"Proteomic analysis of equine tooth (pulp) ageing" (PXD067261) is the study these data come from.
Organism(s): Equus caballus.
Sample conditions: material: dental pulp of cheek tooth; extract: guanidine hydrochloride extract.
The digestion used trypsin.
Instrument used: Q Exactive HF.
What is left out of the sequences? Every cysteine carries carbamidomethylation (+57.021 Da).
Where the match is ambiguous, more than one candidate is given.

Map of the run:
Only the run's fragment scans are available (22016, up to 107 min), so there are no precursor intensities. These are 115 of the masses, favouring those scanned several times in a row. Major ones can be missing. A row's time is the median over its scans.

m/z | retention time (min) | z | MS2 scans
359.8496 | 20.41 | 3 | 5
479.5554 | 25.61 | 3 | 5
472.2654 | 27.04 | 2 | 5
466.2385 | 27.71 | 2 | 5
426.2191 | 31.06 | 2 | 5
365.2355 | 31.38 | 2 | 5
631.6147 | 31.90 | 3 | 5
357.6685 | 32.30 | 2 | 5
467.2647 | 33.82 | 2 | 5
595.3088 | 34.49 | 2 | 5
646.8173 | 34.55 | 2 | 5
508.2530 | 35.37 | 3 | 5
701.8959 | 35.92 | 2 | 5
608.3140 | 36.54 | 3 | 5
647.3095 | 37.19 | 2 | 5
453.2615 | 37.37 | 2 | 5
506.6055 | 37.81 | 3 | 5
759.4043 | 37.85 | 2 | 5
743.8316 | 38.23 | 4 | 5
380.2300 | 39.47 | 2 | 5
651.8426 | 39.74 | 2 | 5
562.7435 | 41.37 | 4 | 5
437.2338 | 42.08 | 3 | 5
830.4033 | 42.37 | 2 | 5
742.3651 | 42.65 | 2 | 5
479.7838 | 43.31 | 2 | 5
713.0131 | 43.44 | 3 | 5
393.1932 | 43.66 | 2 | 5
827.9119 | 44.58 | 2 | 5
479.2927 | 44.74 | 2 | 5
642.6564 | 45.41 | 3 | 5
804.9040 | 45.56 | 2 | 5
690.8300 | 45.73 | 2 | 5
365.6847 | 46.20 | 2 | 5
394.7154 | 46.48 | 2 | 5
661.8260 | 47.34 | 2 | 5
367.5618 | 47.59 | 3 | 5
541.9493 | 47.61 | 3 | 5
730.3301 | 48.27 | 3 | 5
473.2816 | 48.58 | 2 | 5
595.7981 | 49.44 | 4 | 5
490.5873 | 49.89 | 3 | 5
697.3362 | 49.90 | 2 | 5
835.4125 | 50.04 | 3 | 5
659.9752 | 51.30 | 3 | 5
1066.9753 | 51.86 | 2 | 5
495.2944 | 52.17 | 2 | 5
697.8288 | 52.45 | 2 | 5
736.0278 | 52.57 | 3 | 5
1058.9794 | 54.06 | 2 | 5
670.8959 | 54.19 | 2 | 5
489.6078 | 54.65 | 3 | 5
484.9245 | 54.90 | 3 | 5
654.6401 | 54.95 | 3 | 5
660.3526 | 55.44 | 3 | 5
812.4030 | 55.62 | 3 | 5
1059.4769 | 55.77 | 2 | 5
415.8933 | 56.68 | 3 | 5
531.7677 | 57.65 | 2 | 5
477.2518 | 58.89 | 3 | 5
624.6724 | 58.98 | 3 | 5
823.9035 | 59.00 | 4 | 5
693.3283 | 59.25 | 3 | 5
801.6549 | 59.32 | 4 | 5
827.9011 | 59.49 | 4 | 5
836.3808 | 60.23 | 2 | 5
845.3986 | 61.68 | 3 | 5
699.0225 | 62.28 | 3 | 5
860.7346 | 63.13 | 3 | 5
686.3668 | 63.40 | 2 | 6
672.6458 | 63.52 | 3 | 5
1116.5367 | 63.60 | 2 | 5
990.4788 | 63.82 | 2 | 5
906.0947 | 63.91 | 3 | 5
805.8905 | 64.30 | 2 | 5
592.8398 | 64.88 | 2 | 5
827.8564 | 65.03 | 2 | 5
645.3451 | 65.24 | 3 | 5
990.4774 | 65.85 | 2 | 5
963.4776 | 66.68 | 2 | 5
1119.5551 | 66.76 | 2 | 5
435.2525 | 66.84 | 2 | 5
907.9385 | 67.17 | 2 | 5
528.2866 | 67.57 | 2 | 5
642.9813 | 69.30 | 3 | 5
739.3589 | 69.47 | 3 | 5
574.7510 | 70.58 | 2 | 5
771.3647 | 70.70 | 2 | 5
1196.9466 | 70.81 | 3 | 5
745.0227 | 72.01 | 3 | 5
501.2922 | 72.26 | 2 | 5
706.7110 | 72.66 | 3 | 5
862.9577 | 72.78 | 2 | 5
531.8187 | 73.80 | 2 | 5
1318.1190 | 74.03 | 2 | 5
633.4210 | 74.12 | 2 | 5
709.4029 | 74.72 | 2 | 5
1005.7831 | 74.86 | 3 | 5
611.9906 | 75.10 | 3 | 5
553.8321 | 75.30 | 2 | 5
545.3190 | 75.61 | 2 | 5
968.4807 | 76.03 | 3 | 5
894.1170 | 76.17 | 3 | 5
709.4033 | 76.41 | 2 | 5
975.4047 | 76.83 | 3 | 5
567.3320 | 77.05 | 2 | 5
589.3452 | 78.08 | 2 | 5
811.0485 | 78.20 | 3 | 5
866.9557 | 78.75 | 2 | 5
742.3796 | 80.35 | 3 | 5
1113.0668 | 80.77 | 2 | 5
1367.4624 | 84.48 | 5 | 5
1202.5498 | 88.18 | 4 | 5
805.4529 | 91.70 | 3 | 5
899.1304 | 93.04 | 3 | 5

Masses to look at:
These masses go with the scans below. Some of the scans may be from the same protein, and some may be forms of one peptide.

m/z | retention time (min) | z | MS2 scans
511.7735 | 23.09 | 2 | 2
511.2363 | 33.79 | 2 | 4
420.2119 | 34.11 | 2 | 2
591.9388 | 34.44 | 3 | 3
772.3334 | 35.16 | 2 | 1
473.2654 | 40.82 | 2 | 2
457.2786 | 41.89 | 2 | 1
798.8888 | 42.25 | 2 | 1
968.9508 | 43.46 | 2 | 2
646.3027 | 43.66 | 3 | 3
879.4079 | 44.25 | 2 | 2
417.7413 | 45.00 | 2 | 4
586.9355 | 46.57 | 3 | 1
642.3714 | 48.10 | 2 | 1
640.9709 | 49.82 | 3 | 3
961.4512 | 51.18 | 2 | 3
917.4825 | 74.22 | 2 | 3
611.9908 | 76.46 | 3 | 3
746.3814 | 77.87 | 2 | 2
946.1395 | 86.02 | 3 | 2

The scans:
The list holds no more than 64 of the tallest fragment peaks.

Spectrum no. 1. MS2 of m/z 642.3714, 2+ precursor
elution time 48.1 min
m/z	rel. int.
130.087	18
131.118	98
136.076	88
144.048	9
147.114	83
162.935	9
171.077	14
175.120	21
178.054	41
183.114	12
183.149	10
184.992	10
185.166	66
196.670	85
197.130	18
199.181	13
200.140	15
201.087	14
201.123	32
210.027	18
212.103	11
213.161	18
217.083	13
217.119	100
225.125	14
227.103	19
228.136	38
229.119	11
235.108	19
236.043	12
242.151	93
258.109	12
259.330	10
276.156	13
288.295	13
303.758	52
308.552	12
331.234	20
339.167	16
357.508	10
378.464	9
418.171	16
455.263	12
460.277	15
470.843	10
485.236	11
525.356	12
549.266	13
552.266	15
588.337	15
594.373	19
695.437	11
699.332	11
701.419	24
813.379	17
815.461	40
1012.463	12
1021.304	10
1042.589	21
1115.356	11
Labelled peaks: 147.11 y1; 331.23 y3; 460.28 y4; 588.34 y5; 701.42 y6; 815.46 y7; 1042.59 y9; 242.15 b2; 130.09 y1-NH3; 225.13 b2-NH3; 339.17 b3-NH3; 455.26 int(NLNL); 485.24 int(NLQE)
Peptide candidates: {"LQNLNLQEALK": "99%"}

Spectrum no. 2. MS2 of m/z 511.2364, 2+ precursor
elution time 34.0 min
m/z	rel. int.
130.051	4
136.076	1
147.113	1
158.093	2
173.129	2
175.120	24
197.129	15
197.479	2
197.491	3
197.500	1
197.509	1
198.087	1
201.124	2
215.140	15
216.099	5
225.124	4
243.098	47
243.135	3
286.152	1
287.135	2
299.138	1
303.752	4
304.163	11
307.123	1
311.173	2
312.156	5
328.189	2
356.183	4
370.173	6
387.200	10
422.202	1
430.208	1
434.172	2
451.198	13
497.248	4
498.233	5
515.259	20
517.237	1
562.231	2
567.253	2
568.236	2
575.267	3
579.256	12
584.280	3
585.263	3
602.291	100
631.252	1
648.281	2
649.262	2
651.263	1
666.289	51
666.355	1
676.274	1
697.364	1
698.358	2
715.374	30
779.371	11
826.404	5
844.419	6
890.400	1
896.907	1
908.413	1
Labelled peaks: 175.12 y1; 304.16 y2; 451.20 y3; 579.26 y4; 666.29 y5; 779.37 y6; 908.41 y7; 243.10 b2; 356.18 b3; 158.09 y1-NH3; 286.15 y2-H2O; 287.14 y2-NH3; 387.20 y3-CH4SO; 434.17 y3-NH3; 515.26 y4-CH4SO; 562.23 y4-NH3; 602.29 y5-CH4SO; 648.28 y5-H2O; 649.26 y5-NH3; 715.37 y6-CH4SO; 844.42 y7-CH4SO; 890.40 y7-H2O; 328.19 a3
Peptide candidates: {"[Acetyl]-AELSQM[Oxidation]ER": "99%"}

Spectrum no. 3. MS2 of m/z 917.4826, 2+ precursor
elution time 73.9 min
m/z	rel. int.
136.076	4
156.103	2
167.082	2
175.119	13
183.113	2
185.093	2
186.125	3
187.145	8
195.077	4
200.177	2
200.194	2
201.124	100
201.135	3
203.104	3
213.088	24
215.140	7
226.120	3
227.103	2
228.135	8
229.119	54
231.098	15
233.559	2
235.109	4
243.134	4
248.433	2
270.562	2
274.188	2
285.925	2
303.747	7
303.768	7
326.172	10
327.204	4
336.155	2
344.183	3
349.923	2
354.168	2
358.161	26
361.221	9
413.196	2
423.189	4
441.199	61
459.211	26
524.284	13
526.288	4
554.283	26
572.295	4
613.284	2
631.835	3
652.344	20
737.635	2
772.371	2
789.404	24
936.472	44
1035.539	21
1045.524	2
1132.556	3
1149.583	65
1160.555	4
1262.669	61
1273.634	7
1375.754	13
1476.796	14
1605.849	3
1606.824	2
Labelled peaks: 175.12 y1; 274.19 y2; 361.22 y3; 524.28 y4; 652.34 y5; 789.40 y6; 936.47 y7; 1035.54 y8; 1149.58 y9; 1262.67 y10; 631.84 y10²⁺; 1375.75 y11; 1476.80 y12; 1605.85 y13; 229.12 b2; 358.16 b3; 459.21 b4; 572.30 b5; 772.37 y6-NH3; 1132.56 y9-NH3; 441.20 b4-H2O; 554.28 b5-H2O; 201.12 a2; 187.15 int(TI-CO); 203.10 int(ET-CO); 213.09 int(ET-H2O); 215.14 int(TI); 228.14 int(IN); 231.10 int(ET); 243.13 int(IE); 326.17 int(IET-H2O); 327.20 int(INV); 344.18 int(IET); 413.20 int(FHQ); 136.08 imm. Y
Peptide candidates: {"DIETIINVFHQYSVR": "70%", "DLETIINVFHQYSVR": "30%"}

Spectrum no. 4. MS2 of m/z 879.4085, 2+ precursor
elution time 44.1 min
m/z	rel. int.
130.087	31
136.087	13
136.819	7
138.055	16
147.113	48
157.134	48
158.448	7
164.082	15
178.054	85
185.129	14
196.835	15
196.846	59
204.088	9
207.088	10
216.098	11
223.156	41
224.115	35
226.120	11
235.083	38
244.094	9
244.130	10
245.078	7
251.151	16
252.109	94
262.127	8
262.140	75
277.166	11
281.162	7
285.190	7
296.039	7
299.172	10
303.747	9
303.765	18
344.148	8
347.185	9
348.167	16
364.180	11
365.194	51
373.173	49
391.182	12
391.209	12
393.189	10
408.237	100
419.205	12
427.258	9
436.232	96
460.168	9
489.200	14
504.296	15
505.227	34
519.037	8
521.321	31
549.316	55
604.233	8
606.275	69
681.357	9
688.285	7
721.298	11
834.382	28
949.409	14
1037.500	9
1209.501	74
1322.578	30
Labelled peaks: 147.11 y1; 262.14 y2; 391.18 y3; 505.23 y4; 606.28 y5; 721.30 y6; 834.38 y7; 949.41 y8; 1209.50 y10; 1322.58 y11; 185.13 b2; 299.17 b3; 436.23 b4; 549.32 b5; 130.09 y1-NH3; 244.13 y2-H2O; 373.17 y3-H2O; 281.16 b3-H2O; 419.21 b4-NH3; 157.13 a2; 408.24 a4; 521.32 a5; 216.10 int(TN); 223.16 int(HI-CO); 224.12 int(NH-CO); 244.09 int(NE); 245.08 int(ED); 251.15 int(HI); 252.11 int(NH); 344.15 int(DLD); 365.19 int(INH); 460.17 int(DTNE); 489.20 int(IMED)
Peptide candidates: {"AINHIMEDLDTNEDK": "99%"}

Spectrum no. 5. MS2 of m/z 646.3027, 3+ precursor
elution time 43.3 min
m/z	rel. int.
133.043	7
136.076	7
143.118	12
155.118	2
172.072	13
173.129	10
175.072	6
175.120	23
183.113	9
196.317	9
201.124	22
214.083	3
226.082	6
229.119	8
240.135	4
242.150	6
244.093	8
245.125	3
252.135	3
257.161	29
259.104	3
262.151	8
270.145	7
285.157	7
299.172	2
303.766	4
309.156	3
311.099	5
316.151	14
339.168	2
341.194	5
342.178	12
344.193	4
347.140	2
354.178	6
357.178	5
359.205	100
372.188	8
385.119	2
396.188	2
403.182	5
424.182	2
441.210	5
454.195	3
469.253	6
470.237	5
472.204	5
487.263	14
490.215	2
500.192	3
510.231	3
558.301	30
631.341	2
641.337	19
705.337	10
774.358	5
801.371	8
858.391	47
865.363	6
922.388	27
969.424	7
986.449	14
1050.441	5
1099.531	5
Labelled peaks: 175.12 y1; 262.15 y2; 359.21 y3; 487.26 y4; 558.30 y5; 705.34 y6; 865.36 y7; 922.39 y8; 1050.44 y9; 172.07 b3; 285.16 b4; 372.19 b5; 774.36 b9; 245.13 y2-NH3; 341.19 y3-H2O; 342.18 y3-NH3; 469.25 y4-H2O; 470.24 y4-NH3; 641.34 y6-CH4SO; 801.37 y7-CH4SO; 424.18 y7-H2O²⁺; 858.39 y8-CH4SO; 986.45 y9-CH4SO; 1099.53 y10-CH4SO; 354.18 b5-H2O; 441.21 b6-H2O; 257.16 a4; 344.19 a5; 173.13 int(LS-CO); 175.07 int(SS); 183.11 int(LS-H2O); 201.12 int(LS); 229.12 int(LD); 242.15 int(LQ); 299.17 int(LQG); 316.15 int(SLD); 347.14 int(M[Oxidation]AQ); 357.18 int(DLQ); 403.18 int(SSLD); 133.04 imm. C(cam)
Peptide candidates: {"GGGLSSSLDLQGCM[Oxidation]AQPSR": "99%"}

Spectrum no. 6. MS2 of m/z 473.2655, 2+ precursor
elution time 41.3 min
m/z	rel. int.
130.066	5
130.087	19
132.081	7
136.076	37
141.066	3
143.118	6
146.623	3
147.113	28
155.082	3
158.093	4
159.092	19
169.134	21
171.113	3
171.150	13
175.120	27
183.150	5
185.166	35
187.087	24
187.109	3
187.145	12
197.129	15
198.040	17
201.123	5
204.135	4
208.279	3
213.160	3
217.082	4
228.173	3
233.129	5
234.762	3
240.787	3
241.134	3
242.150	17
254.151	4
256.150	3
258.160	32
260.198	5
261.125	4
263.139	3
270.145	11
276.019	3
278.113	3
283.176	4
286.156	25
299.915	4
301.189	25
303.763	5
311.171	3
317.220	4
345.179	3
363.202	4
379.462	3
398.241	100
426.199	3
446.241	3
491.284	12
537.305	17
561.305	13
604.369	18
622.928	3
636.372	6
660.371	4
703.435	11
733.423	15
Labelled peaks: 147.11 y1; 204.14 y2; 301.19 y3; 398.24 y4; 561.31 y5; 660.37 y6; 286.16 b2; 130.09 y1-NH3; 187.11 y2-NH3; 283.18 y3-H2O; 258.16 a2; 155.08 int(PG); 233.13 int(YP-CO); 261.13 int(YP); 263.14 int(VY); 136.08 imm. Y; 159.09 imm. W
Peptide candidates: {"VWVYPPGK": "99%"}
Probably mixed in: LVPVGYGIK (2+), giving 213.16 b2; 260.20 y2; 317.22 y3; 537.31 y5; 636.37 y6; 733.42 y7

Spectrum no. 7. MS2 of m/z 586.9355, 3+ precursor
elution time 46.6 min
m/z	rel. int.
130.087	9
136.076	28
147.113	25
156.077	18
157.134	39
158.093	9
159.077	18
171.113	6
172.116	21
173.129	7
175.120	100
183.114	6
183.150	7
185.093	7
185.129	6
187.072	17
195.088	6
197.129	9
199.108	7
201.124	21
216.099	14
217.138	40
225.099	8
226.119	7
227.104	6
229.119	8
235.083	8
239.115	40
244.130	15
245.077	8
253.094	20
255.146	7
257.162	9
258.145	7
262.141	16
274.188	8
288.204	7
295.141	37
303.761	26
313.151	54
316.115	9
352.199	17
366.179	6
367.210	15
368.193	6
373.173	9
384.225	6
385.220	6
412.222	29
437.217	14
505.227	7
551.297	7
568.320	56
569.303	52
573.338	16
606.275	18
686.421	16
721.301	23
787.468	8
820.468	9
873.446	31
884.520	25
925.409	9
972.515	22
Compared with scan 4, the neutral mass is about 0.98 Da heavier. Shared peaks include that scan's b2, y1, y2, y4, y5 and y6. Moved by the same mass: that scan's b4 to 437.22.
Labelled peaks: 147.11 y1; 262.14 y2; 505.23 y4; 606.28 y5; 721.30 y6; 185.13 b2; 437.22 b4; 925.41 b8; 130.09 y1-NH3; 244.13 y2-H2O; 373.17 y3-H2O; 157.13 a2
Peptide candidates: {"AIN[Deamidated]HIMEDLDTNEDK": "95%"}

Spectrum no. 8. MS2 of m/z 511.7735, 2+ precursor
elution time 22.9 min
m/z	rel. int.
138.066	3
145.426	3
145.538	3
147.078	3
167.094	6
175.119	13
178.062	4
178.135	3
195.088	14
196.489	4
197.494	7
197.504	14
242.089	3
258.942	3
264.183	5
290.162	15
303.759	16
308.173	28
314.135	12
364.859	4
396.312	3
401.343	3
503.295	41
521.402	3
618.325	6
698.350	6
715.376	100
Labelled peaks: 175.12 y1; 503.30 y4; 618.33 y5; 715.38 y6; 308.17 b3; 698.35 y6-NH3; 290.16 b3-H2O; 167.09 int(GH-CO); 195.09 int(GH); 314.14 int(PDT)
Peptide candidates: {"LGHPDTLNR": "99%"}

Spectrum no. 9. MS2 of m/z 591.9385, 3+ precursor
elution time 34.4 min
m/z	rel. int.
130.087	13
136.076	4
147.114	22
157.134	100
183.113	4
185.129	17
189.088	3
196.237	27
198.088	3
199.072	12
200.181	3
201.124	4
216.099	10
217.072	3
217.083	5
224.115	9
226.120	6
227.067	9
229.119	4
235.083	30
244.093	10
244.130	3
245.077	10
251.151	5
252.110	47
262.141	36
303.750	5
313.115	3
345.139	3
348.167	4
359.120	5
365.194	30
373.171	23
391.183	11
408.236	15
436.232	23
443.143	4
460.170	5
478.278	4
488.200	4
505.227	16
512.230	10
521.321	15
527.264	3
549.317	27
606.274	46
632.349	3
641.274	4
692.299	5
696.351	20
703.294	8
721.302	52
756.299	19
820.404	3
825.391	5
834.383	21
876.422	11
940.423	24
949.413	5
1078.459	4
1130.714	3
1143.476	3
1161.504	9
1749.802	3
Compared with scan 4, the neutral mass is about 15.99 Da heavier. The peaks in common include scan 4's y1, y2, y3, y4, y5, y6, y7 and y8.
Labelled peaks: 147.11 y1; 262.14 y2; 391.18 y3; 505.23 y4; 606.27 y5; 721.30 y6; 834.38 y7; 949.41 y8; 1078.46 y9; 185.13 b2; 436.23 b4; 549.32 b5; 696.35 b6; 825.39 b7; 940.42 b8; 130.09 y1-NH3; 244.13 y2-H2O; 373.17 y3-H2O; 488.20 y4-NH3; 703.29 y6-H2O; 632.35 b6-CH4SO; 876.42 b8-CH4SO; 157.13 a2; 408.24 a4; 521.32 a5; 189.09 int(DT-CO); 198.09 int(TN-H2O); 199.07 int(DT-H2O); 201.12 int(DL-CO); 216.10 int(TN); 217.08 int(DT); 224.12 int(NH-CO); 227.07 int(ED-H2O); 229.12 int(DL); 244.09 int(NE); 245.08 int(ED); 251.15 int(HI); 252.11 int(NH); 345.14 int(TNE); 359.12 int(NED); 365.19 int(INH); 460.17 int(DTNE); 478.28 int(INHI); 512.23 int(NHIM[Oxidation])
Peptide candidates: {"AINHIM[Oxidation]EDLDTNEDK": "99%"}

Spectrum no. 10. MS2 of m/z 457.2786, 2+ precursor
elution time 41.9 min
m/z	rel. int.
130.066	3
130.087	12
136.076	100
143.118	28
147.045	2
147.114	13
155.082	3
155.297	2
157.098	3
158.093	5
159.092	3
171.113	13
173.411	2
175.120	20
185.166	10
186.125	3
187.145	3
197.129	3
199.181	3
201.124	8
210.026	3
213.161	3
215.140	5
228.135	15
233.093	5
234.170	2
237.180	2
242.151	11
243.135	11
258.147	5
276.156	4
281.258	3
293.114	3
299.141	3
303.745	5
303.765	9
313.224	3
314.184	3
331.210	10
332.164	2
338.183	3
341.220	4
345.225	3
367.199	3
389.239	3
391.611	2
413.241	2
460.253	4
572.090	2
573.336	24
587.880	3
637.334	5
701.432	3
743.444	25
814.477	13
Labelled peaks: 175.12 y1; 331.21 y3; 460.25 y4; 573.34 y5; 743.44 y7; 814.48 y8; 171.11 b2; 228.14 b3; 341.22 b4; 158.09 y1-NH3; 314.18 y3-NH3; 143.12 a2; 313.22 a4; 242.15 int(AGI); 413.24 int(GILE)
Peptide candidates: {"VAGILEVGR": "99%"}

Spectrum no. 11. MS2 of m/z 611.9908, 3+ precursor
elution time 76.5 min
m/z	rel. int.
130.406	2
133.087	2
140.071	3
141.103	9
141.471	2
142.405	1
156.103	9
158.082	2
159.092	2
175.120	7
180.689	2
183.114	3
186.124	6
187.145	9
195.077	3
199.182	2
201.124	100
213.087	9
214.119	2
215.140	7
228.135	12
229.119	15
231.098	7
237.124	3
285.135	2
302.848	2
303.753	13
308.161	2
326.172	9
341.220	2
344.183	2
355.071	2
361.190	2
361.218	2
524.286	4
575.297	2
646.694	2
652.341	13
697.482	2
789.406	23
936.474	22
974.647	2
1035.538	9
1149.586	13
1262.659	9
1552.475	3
Labelled peaks: 175.12 y1; 361.22 y3; 524.29 y4; 652.34 y5; 789.41 y6; 936.47 y7; 1035.54 y8; 1149.59 y9; 575.30 y9²⁺; 1262.66 y10; 229.12 b2; 201.12 a2; 186.12 int(NV-CO); 187.15 int(TI-CO); 213.09 int(ET-H2O); 214.12 int(NV); 215.14 int(TI); 228.14 int(IN); 231.10 int(ET); 285.14 int(FH); 326.17 int(IET-H2O); 341.22 int(IIN); 344.18 int(IET); 361.19 int(NVF)
Peptide candidates: {"DIETIINVFHQYSVR": "70%", "DLETIINVFHQYSVR": "30%"}

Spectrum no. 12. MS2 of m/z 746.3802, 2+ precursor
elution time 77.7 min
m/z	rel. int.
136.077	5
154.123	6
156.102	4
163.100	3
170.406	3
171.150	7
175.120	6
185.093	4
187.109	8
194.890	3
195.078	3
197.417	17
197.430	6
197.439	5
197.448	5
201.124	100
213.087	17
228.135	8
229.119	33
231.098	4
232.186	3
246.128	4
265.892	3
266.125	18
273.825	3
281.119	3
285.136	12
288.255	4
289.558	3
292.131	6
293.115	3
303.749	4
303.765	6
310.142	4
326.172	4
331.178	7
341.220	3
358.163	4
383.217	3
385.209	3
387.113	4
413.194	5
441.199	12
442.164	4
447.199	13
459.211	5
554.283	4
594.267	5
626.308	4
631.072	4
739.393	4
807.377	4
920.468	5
Labelled peaks: 310.14 y2; 447.20 y3; 594.27 y4; 807.38 y6; 920.47 y7; 229.12 b2; 358.16 b3; 459.21 b4; 292.13 y2-H2O; 293.12 y2-NH3; 441.20 b4-H2O; 554.28 b5-H2O; 201.12 a2; 213.09 int(ET-H2O); 228.14 int(IN); 231.10 int(ET); 266.13 int(HQ); 285.14 int(FH); 341.22 int(IIN); 413.19 int(FHQ); 136.08 imm. Y
Peptide candidates: {"DIETIINVFHQY": "70%", "DLETIINVFHQY": "30%"}

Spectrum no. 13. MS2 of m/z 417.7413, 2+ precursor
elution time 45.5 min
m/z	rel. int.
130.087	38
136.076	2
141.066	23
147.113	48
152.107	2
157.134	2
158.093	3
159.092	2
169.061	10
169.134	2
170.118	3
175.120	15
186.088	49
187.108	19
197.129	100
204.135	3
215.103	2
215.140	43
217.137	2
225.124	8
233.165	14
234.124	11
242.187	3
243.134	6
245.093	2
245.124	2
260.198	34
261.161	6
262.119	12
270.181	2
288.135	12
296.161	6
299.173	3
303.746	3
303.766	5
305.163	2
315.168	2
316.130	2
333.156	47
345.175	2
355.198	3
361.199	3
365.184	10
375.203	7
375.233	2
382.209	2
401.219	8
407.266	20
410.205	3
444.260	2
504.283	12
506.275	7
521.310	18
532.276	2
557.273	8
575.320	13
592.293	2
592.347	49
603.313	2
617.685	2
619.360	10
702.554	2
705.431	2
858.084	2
Labelled peaks: 147.11 y1; 260.20 y2; 407.27 y3; 521.31 y4; 261.16 y4²⁺; 592.35 y5; 705.43 y6; 243.13 b2; 130.09 y1-NH3; 242.19 y2-H2O; 504.28 y4-NH3; 575.32 y5-NH3; 225.12 b2-H2O; 296.16 b3-H2O; 410.21 b4-H2O; 557.27 b5-H2O; 215.14 a2; 158.09 int(AN-CO); 186.09 int(AN); 234.12 int(NF-CO); 262.12 int(NF); 299.17 int(LAN); 333.16 int(ANF); 375.20 int(NFL)
Peptide candidates: {"ELANFLK": "99%"}

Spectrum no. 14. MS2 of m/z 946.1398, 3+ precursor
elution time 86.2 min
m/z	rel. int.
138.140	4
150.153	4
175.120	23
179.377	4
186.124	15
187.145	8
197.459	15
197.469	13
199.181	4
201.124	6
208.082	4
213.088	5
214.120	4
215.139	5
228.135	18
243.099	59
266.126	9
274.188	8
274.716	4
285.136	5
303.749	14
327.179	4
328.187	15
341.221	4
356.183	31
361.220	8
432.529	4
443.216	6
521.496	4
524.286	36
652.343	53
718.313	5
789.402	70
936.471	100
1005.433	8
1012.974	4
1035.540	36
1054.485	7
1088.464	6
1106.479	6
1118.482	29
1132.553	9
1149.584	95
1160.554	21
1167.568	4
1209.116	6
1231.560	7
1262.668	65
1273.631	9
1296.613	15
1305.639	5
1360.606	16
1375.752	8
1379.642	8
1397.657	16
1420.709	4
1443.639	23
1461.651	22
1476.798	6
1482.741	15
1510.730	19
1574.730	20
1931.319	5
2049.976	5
Relative to scan 2, this peptide measures about 1814.94 Da heavier. Shared peaks include scan 2's b2, b3 and y1.
Labelled peaks: 175.12 y1; 274.19 y2; 361.22 y3; 524.29 y4; 652.34 y5; 789.40 y6; 936.47 y7; 1035.54 y8; 1149.58 y9; 1262.67 y10; 1375.75 y11; 1476.80 y12; 243.10 b2; 356.18 b3; 443.22 b4; 718.31 b6; 1118.48 b9; 1231.56 b10; 1360.61 b11; 1461.65 b12; 1574.73 b13; 1132.55 y9-NH3; 1054.49 b9-CH4SO; 1167.57 b10-CH4SO; 1296.61 b11-CH4SO; 1397.66 b12-CH4SO; 1443.64 b12-H2O; 328.19 a3; 186.12 int(NV-CO); 187.15 int(TI-CO); 201.12 int(LS); 214.12 int(NV); 215.14 int(TI); 228.14 int(IN); 266.13 int(HQ); 285.14 int(FH); 341.22 int(IIN)
Peptide candidates: {"[Acetyl]-AELSQM[Oxidation]ERDIETIINVFHQYSVR": "70%", "[Acetyl]-AELSQM[Oxidation]ERDLETIINVFHQYSVR": "30%"}

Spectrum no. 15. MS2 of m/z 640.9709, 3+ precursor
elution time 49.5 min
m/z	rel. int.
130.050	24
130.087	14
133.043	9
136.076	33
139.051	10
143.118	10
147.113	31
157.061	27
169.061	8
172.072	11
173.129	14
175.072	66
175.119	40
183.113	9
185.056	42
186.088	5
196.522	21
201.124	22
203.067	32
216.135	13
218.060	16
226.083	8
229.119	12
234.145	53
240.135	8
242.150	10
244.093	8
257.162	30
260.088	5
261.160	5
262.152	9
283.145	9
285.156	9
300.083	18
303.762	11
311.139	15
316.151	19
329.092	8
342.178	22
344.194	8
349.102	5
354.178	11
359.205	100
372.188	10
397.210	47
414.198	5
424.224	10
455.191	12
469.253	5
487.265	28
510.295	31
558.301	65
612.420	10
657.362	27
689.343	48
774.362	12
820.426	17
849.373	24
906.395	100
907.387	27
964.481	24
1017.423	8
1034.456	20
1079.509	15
Relative to scan 5, the neutral mass is about 16.00 Da lighter. Recurring here: scan 5's b4, b5, b9, y1, y2, y3, y4 and y5. Shifted by that mass: scan 5's y6 to 689.34, y7 to 849.37, y8 to 906.40, y9 to 1034.46.
Labelled peaks: 175.12 y1; 262.15 y2; 359.21 y3; 487.27 y4; 558.30 y5; 689.34 y6; 849.37 y7; 906.40 y8; 1034.46 y9; 172.07 b3; 285.16 b4; 372.19 b5; 774.36 b9; 342.18 y3-NH3; 469.25 y4-H2O; 1017.42 y9-NH3; 354.18 b5-H2O; 257.16 a4; 344.19 a5; 316.15 int(SLD); 349.10 int(GCM); 414.20 int(DLQG); 133.04 imm. C(cam)
Peptide candidates: {"GGGLSSSLDLQGCMAQPSR": "99%"}

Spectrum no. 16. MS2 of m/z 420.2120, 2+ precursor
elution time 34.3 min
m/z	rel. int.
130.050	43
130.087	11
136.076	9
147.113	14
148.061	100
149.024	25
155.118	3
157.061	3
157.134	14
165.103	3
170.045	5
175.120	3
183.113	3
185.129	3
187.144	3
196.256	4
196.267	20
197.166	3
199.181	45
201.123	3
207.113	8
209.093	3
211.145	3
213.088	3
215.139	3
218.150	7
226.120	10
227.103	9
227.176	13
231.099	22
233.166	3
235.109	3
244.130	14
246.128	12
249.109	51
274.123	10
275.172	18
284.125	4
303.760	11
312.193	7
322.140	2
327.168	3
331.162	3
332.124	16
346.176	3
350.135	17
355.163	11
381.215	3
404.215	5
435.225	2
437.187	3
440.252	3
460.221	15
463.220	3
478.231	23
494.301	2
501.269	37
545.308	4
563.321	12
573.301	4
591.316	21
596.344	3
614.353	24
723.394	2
Labelled peaks: 148.06 y1; 249.11 y2; 244.13 b2; 331.16 b3; 478.23 b4; 591.32 b5; 130.05 y1-H2O; 231.10 y2-H2O; 226.12 b2-H2O; 227.10 b2-NH3; 460.22 b4-H2O; 573.30 b5-H2O; 563.32 a5; 187.14 int(IT-CO); 207.11 int(SF-CO); 215.14 int(IT); 235.11 int(SF); 332.12 int(DSF-H2O); 350.14 int(DSF); 463.22 int(DSFI)
Peptide candidates: {"KDSFITE": "95%"}

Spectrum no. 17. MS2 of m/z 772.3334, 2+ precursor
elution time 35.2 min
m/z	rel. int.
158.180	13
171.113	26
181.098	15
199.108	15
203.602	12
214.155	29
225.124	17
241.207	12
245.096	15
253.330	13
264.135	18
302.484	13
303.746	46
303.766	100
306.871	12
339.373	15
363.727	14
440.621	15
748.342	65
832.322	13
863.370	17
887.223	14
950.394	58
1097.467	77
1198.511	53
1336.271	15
Labelled peaks: 748.34 y6; 863.37 y7; 950.39 y8; 1097.47 y9; 1198.51 y10; 199.11 b2; 181.10 b2-H2O; 171.11 a2; 245.10 int(PM[Oxidation])
Peptide candidates: {"TPM[Oxidation]TFSDAENVCR": "99%"}

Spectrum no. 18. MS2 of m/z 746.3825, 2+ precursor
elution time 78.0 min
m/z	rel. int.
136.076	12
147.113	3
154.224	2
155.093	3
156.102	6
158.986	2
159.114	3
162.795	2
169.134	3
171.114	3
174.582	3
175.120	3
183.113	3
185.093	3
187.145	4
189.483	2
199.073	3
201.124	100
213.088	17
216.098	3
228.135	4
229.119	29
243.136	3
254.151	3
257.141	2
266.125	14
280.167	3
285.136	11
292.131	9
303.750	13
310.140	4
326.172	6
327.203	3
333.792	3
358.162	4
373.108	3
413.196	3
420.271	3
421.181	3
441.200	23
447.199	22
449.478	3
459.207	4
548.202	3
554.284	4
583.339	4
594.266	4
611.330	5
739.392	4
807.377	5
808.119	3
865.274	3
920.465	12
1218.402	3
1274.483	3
Labelled peaks: 310.14 y2; 447.20 y3; 594.27 y4; 807.38 y6; 920.47 y7; 229.12 b2; 358.16 b3; 459.21 b4; 292.13 y2-H2O; 441.20 b4-H2O; 554.28 b5-H2O; 201.12 a2; 228.14 int(IN); 243.14 int(IE); 257.14 int(FH-CO); 266.13 int(HQ); 285.14 int(FH); 327.20 int(INV); 413.20 int(FHQ); 136.08 imm. Y
Peptide candidates: {"DIETIINVFHQY": "70%", "DLETIINVFHQY": "30%"}

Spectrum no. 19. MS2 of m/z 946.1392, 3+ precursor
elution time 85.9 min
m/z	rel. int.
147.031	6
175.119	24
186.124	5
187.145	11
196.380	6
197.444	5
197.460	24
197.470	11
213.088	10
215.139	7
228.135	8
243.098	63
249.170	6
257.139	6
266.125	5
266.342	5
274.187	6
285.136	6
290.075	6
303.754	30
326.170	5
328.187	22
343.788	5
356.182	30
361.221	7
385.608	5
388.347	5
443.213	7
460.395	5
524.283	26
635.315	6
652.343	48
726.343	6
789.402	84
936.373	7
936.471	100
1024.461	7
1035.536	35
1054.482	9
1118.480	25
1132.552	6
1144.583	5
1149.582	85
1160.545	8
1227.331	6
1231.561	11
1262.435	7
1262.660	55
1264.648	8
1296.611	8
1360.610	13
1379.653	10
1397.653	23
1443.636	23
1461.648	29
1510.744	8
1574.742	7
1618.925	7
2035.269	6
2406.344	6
Relative to scan 2, the neutral mass is about 1814.94 Da heavier. The peaks in common include that scan's b2, b3 and y1.
Labelled peaks: 175.12 y1; 274.19 y2; 361.22 y3; 524.28 y4; 652.34 y5; 789.40 y6; 936.47 y7; 1035.54 y8; 1149.58 y9; 1262.66 y10; 243.10 b2; 356.18 b3; 443.21 b4; 1118.48 b9; 1231.56 b10; 1360.61 b11; 1461.65 b12; 1574.74 b13; 635.32 y5-NH3; 1132.55 y9-NH3; 1054.48 b9-CH4SO; 1296.61 b11-CH4SO; 1397.65 b12-CH4SO; 1443.64 b12-H2O; 1510.74 b13-CH4SO; 328.19 a3; 187.15 int(TI-CO); 215.14 int(TI); 228.14 int(IN); 257.14 int(FH-CO); 266.13 int(HQ); 285.14 int(FH)
Peptide candidates: {"[Acetyl]-AELSQM[Oxidation]ERDIETIINVFHQYSVR": "70%", "[Acetyl]-AELSQM[Oxidation]ERDLETIINVFHQYSVR": "30%"}

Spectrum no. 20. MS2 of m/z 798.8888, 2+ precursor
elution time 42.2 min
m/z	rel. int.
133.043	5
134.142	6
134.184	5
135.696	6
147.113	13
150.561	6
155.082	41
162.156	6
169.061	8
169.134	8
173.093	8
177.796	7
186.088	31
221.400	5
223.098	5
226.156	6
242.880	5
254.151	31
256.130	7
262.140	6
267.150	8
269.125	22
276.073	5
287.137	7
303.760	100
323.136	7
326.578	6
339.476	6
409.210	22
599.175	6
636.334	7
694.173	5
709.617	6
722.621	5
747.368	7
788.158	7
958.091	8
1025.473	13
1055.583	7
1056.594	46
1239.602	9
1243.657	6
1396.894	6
Labelled peaks: 147.11 y1; 262.14 y2; 409.21 y3; 636.33 y6; 1025.47 y9; 1239.60 y11; 186.09 b2; 287.14 b3; 747.37 y7-NH3; 169.06 b2-NH3; 269.13 b3-H2O; 133.04 imm. C(cam)
Peptide candidates: {"GQTATITCQGGIFDK": "99%"}

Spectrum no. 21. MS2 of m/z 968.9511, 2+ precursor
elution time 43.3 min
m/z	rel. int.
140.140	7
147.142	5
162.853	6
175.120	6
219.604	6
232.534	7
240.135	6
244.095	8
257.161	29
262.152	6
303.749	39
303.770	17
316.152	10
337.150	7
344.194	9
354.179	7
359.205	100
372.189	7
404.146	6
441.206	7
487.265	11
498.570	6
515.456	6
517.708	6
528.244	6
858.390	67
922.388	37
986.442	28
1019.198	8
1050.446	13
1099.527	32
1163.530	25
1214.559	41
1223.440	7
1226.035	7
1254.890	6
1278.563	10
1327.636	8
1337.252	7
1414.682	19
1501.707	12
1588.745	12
Same neutral mass as scan 5, at another charge and at about the same time. Recurring here: that scan's b5, y1, y2, y3, y4, y8 and y9.
Labelled peaks: 175.12 y1; 262.15 y2; 359.21 y3; 487.27 y4; 922.39 y8; 1050.45 y9; 1163.53 y10; 1278.56 y11; 372.19 b5; 858.39 y8-CH4SO; 1414.68 y13-CH4SO; 1501.71 y14-CH4SO; 1588.75 y15-CH4SO; 354.18 b5-H2O; 441.21 b6-H2O; 528.24 b7-H2O; 1214.56 b13-H2O; 344.19 a5; 316.15 int(SLD)
Peptide candidates: {"GGGLSSSLDLQGCM[Oxidation]AQPSR": "99%"}

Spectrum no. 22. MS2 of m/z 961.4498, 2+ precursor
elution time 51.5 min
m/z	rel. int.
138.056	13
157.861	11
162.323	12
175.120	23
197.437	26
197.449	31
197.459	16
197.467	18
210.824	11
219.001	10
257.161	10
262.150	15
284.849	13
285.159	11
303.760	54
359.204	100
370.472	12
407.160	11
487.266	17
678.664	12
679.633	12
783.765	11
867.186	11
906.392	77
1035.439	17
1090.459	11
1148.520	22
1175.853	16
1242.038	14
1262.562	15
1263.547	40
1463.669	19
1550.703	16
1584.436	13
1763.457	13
Compared with scan 15, this peptide measures about 0.99 Da heavier. Shared peaks include that scan's b4, y1, y2, y3, y4 and y8. Shifted by that mass: scan 15's y9 to 1035.44.
Labelled peaks: 175.12 y1; 262.15 y2; 359.20 y3; 487.27 y4; 906.39 y8; 1035.44 y9; 1148.52 y10; 1263.55 y11; 1463.67 y13; 1550.70 y14; 285.16 b4; 257.16 a4
Peptide candidates: {"GGGLSSSLDLQ[Deamidated]GCMAQPSR": "90%"}

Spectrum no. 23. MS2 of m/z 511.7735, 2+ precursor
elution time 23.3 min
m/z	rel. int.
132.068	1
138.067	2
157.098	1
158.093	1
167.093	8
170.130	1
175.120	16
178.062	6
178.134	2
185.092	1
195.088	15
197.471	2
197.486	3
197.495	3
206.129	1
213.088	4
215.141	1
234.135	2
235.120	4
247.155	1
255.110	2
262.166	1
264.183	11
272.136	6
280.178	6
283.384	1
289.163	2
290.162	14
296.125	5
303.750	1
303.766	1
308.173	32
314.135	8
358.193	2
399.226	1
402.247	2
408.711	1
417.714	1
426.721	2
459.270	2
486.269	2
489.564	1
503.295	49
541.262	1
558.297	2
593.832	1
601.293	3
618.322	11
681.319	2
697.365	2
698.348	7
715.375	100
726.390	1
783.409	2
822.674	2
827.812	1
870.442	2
The same precursor as scan 8 and at about the same time. The peaks in common include that scan's b3, y1, y4, y5 and y6.
Labelled peaks: 175.12 y1; 289.16 y2; 402.25 y3; 503.30 y4; 618.32 y5; 715.38 y6; 358.19 y6²⁺; 426.72 y7²⁺; 308.17 b3; 158.09 y1-NH3; 272.14 y2-NH3; 486.27 y4-NH3; 601.29 y5-NH3; 697.37 y6-H2O; 698.35 y6-NH3; 417.71 y7-H2O²⁺; 290.16 b3-H2O; 280.18 a3; 167.09 int(GH-CO); 185.09 int(PD-CO); 195.09 int(GH); 213.09 int(PD); 215.14 int(TL); 235.12 int(HP); 296.13 int(PDT-H2O); 314.14 int(PDT); 541.26 int(PDTLN)
Peptide candidates: {"LGHPDTLNR": "99%"}

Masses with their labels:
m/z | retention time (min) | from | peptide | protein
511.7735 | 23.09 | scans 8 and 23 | LGHPDTLNR | S100A9
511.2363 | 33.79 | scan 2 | [Acetyl]-AELSQM[Oxidation]ER | S100A9
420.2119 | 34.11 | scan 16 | KDSFITE | UPAR/Ly6 domain-containing protein (A0A9L0RSV4)
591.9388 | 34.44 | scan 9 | AINHIM[Oxidation]EDLDTNEDK | S100A9
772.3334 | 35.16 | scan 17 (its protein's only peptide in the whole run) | TPM[Oxidation]TFSDAENVCR | C-type lectin domain-containing protein (A0A9L0TUC6) (rests on one peptide)
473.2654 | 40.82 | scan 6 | VWVYPPGK | HPX
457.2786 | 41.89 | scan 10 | VAGILEVGR | TGM3
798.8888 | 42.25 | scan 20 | GQTATITCQGGIFDK | IGL
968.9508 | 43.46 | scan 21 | GGGLSSSLDLQGCM[Oxidation]AQPSR | UPAR/Ly6 domain-containing protein (A0A9L0RSV4)
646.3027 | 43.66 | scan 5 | GGGLSSSLDLQGCM[Oxidation]AQPSR | UPAR/Ly6 domain-containing protein (A0A9L0RSV4)
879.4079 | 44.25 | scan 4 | AINHIMEDLDTNEDK | S100A9
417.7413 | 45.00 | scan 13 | ELANFLK | S100A9
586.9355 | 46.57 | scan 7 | AIN[Deamidated]HIMEDLDTNEDK | S100A9
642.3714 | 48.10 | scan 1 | LQNLNLQEALK | OLR1
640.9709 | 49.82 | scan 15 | GGGLSSSLDLQGCMAQPSR | UPAR/Ly6 domain-containing protein (A0A9L0RSV4)
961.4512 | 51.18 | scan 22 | GGGLSSSLDLQ[Deamidated]GCMAQPSR | UPAR/Ly6 domain-containing protein (A0A9L0RSV4)
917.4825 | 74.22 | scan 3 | DIETIINVFHQYSVR (I or L uncertain) | S100A9
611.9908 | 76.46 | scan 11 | DIETIINVFHQYSVR (I or L uncertain) | S100A9
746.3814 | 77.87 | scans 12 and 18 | DIETIINVFHQY (I or L uncertain) | S100A9
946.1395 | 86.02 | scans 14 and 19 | [Acetyl]-AELSQM[Oxidation]ERDIETIINVFHQYSVR (I or L uncertain) | S100A9

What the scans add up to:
- Scans 2, 3, 4, 7, 8, 9, 11, 12, 13, 14, 18, 19 and 23: 7 peptides of Protein S100-A9 (S100A9, A0A9L0SP56). These scans cover residues 126-157, 167-173 and 181-195 of its 255 residues.
- Scans 5, 15, 16, 21 and 22: 2 peptides of UPAR/Ly6 domain-containing protein (A0A9L0RSV4). These scans cover residues 54-72 and 98-104 of its 104 residues.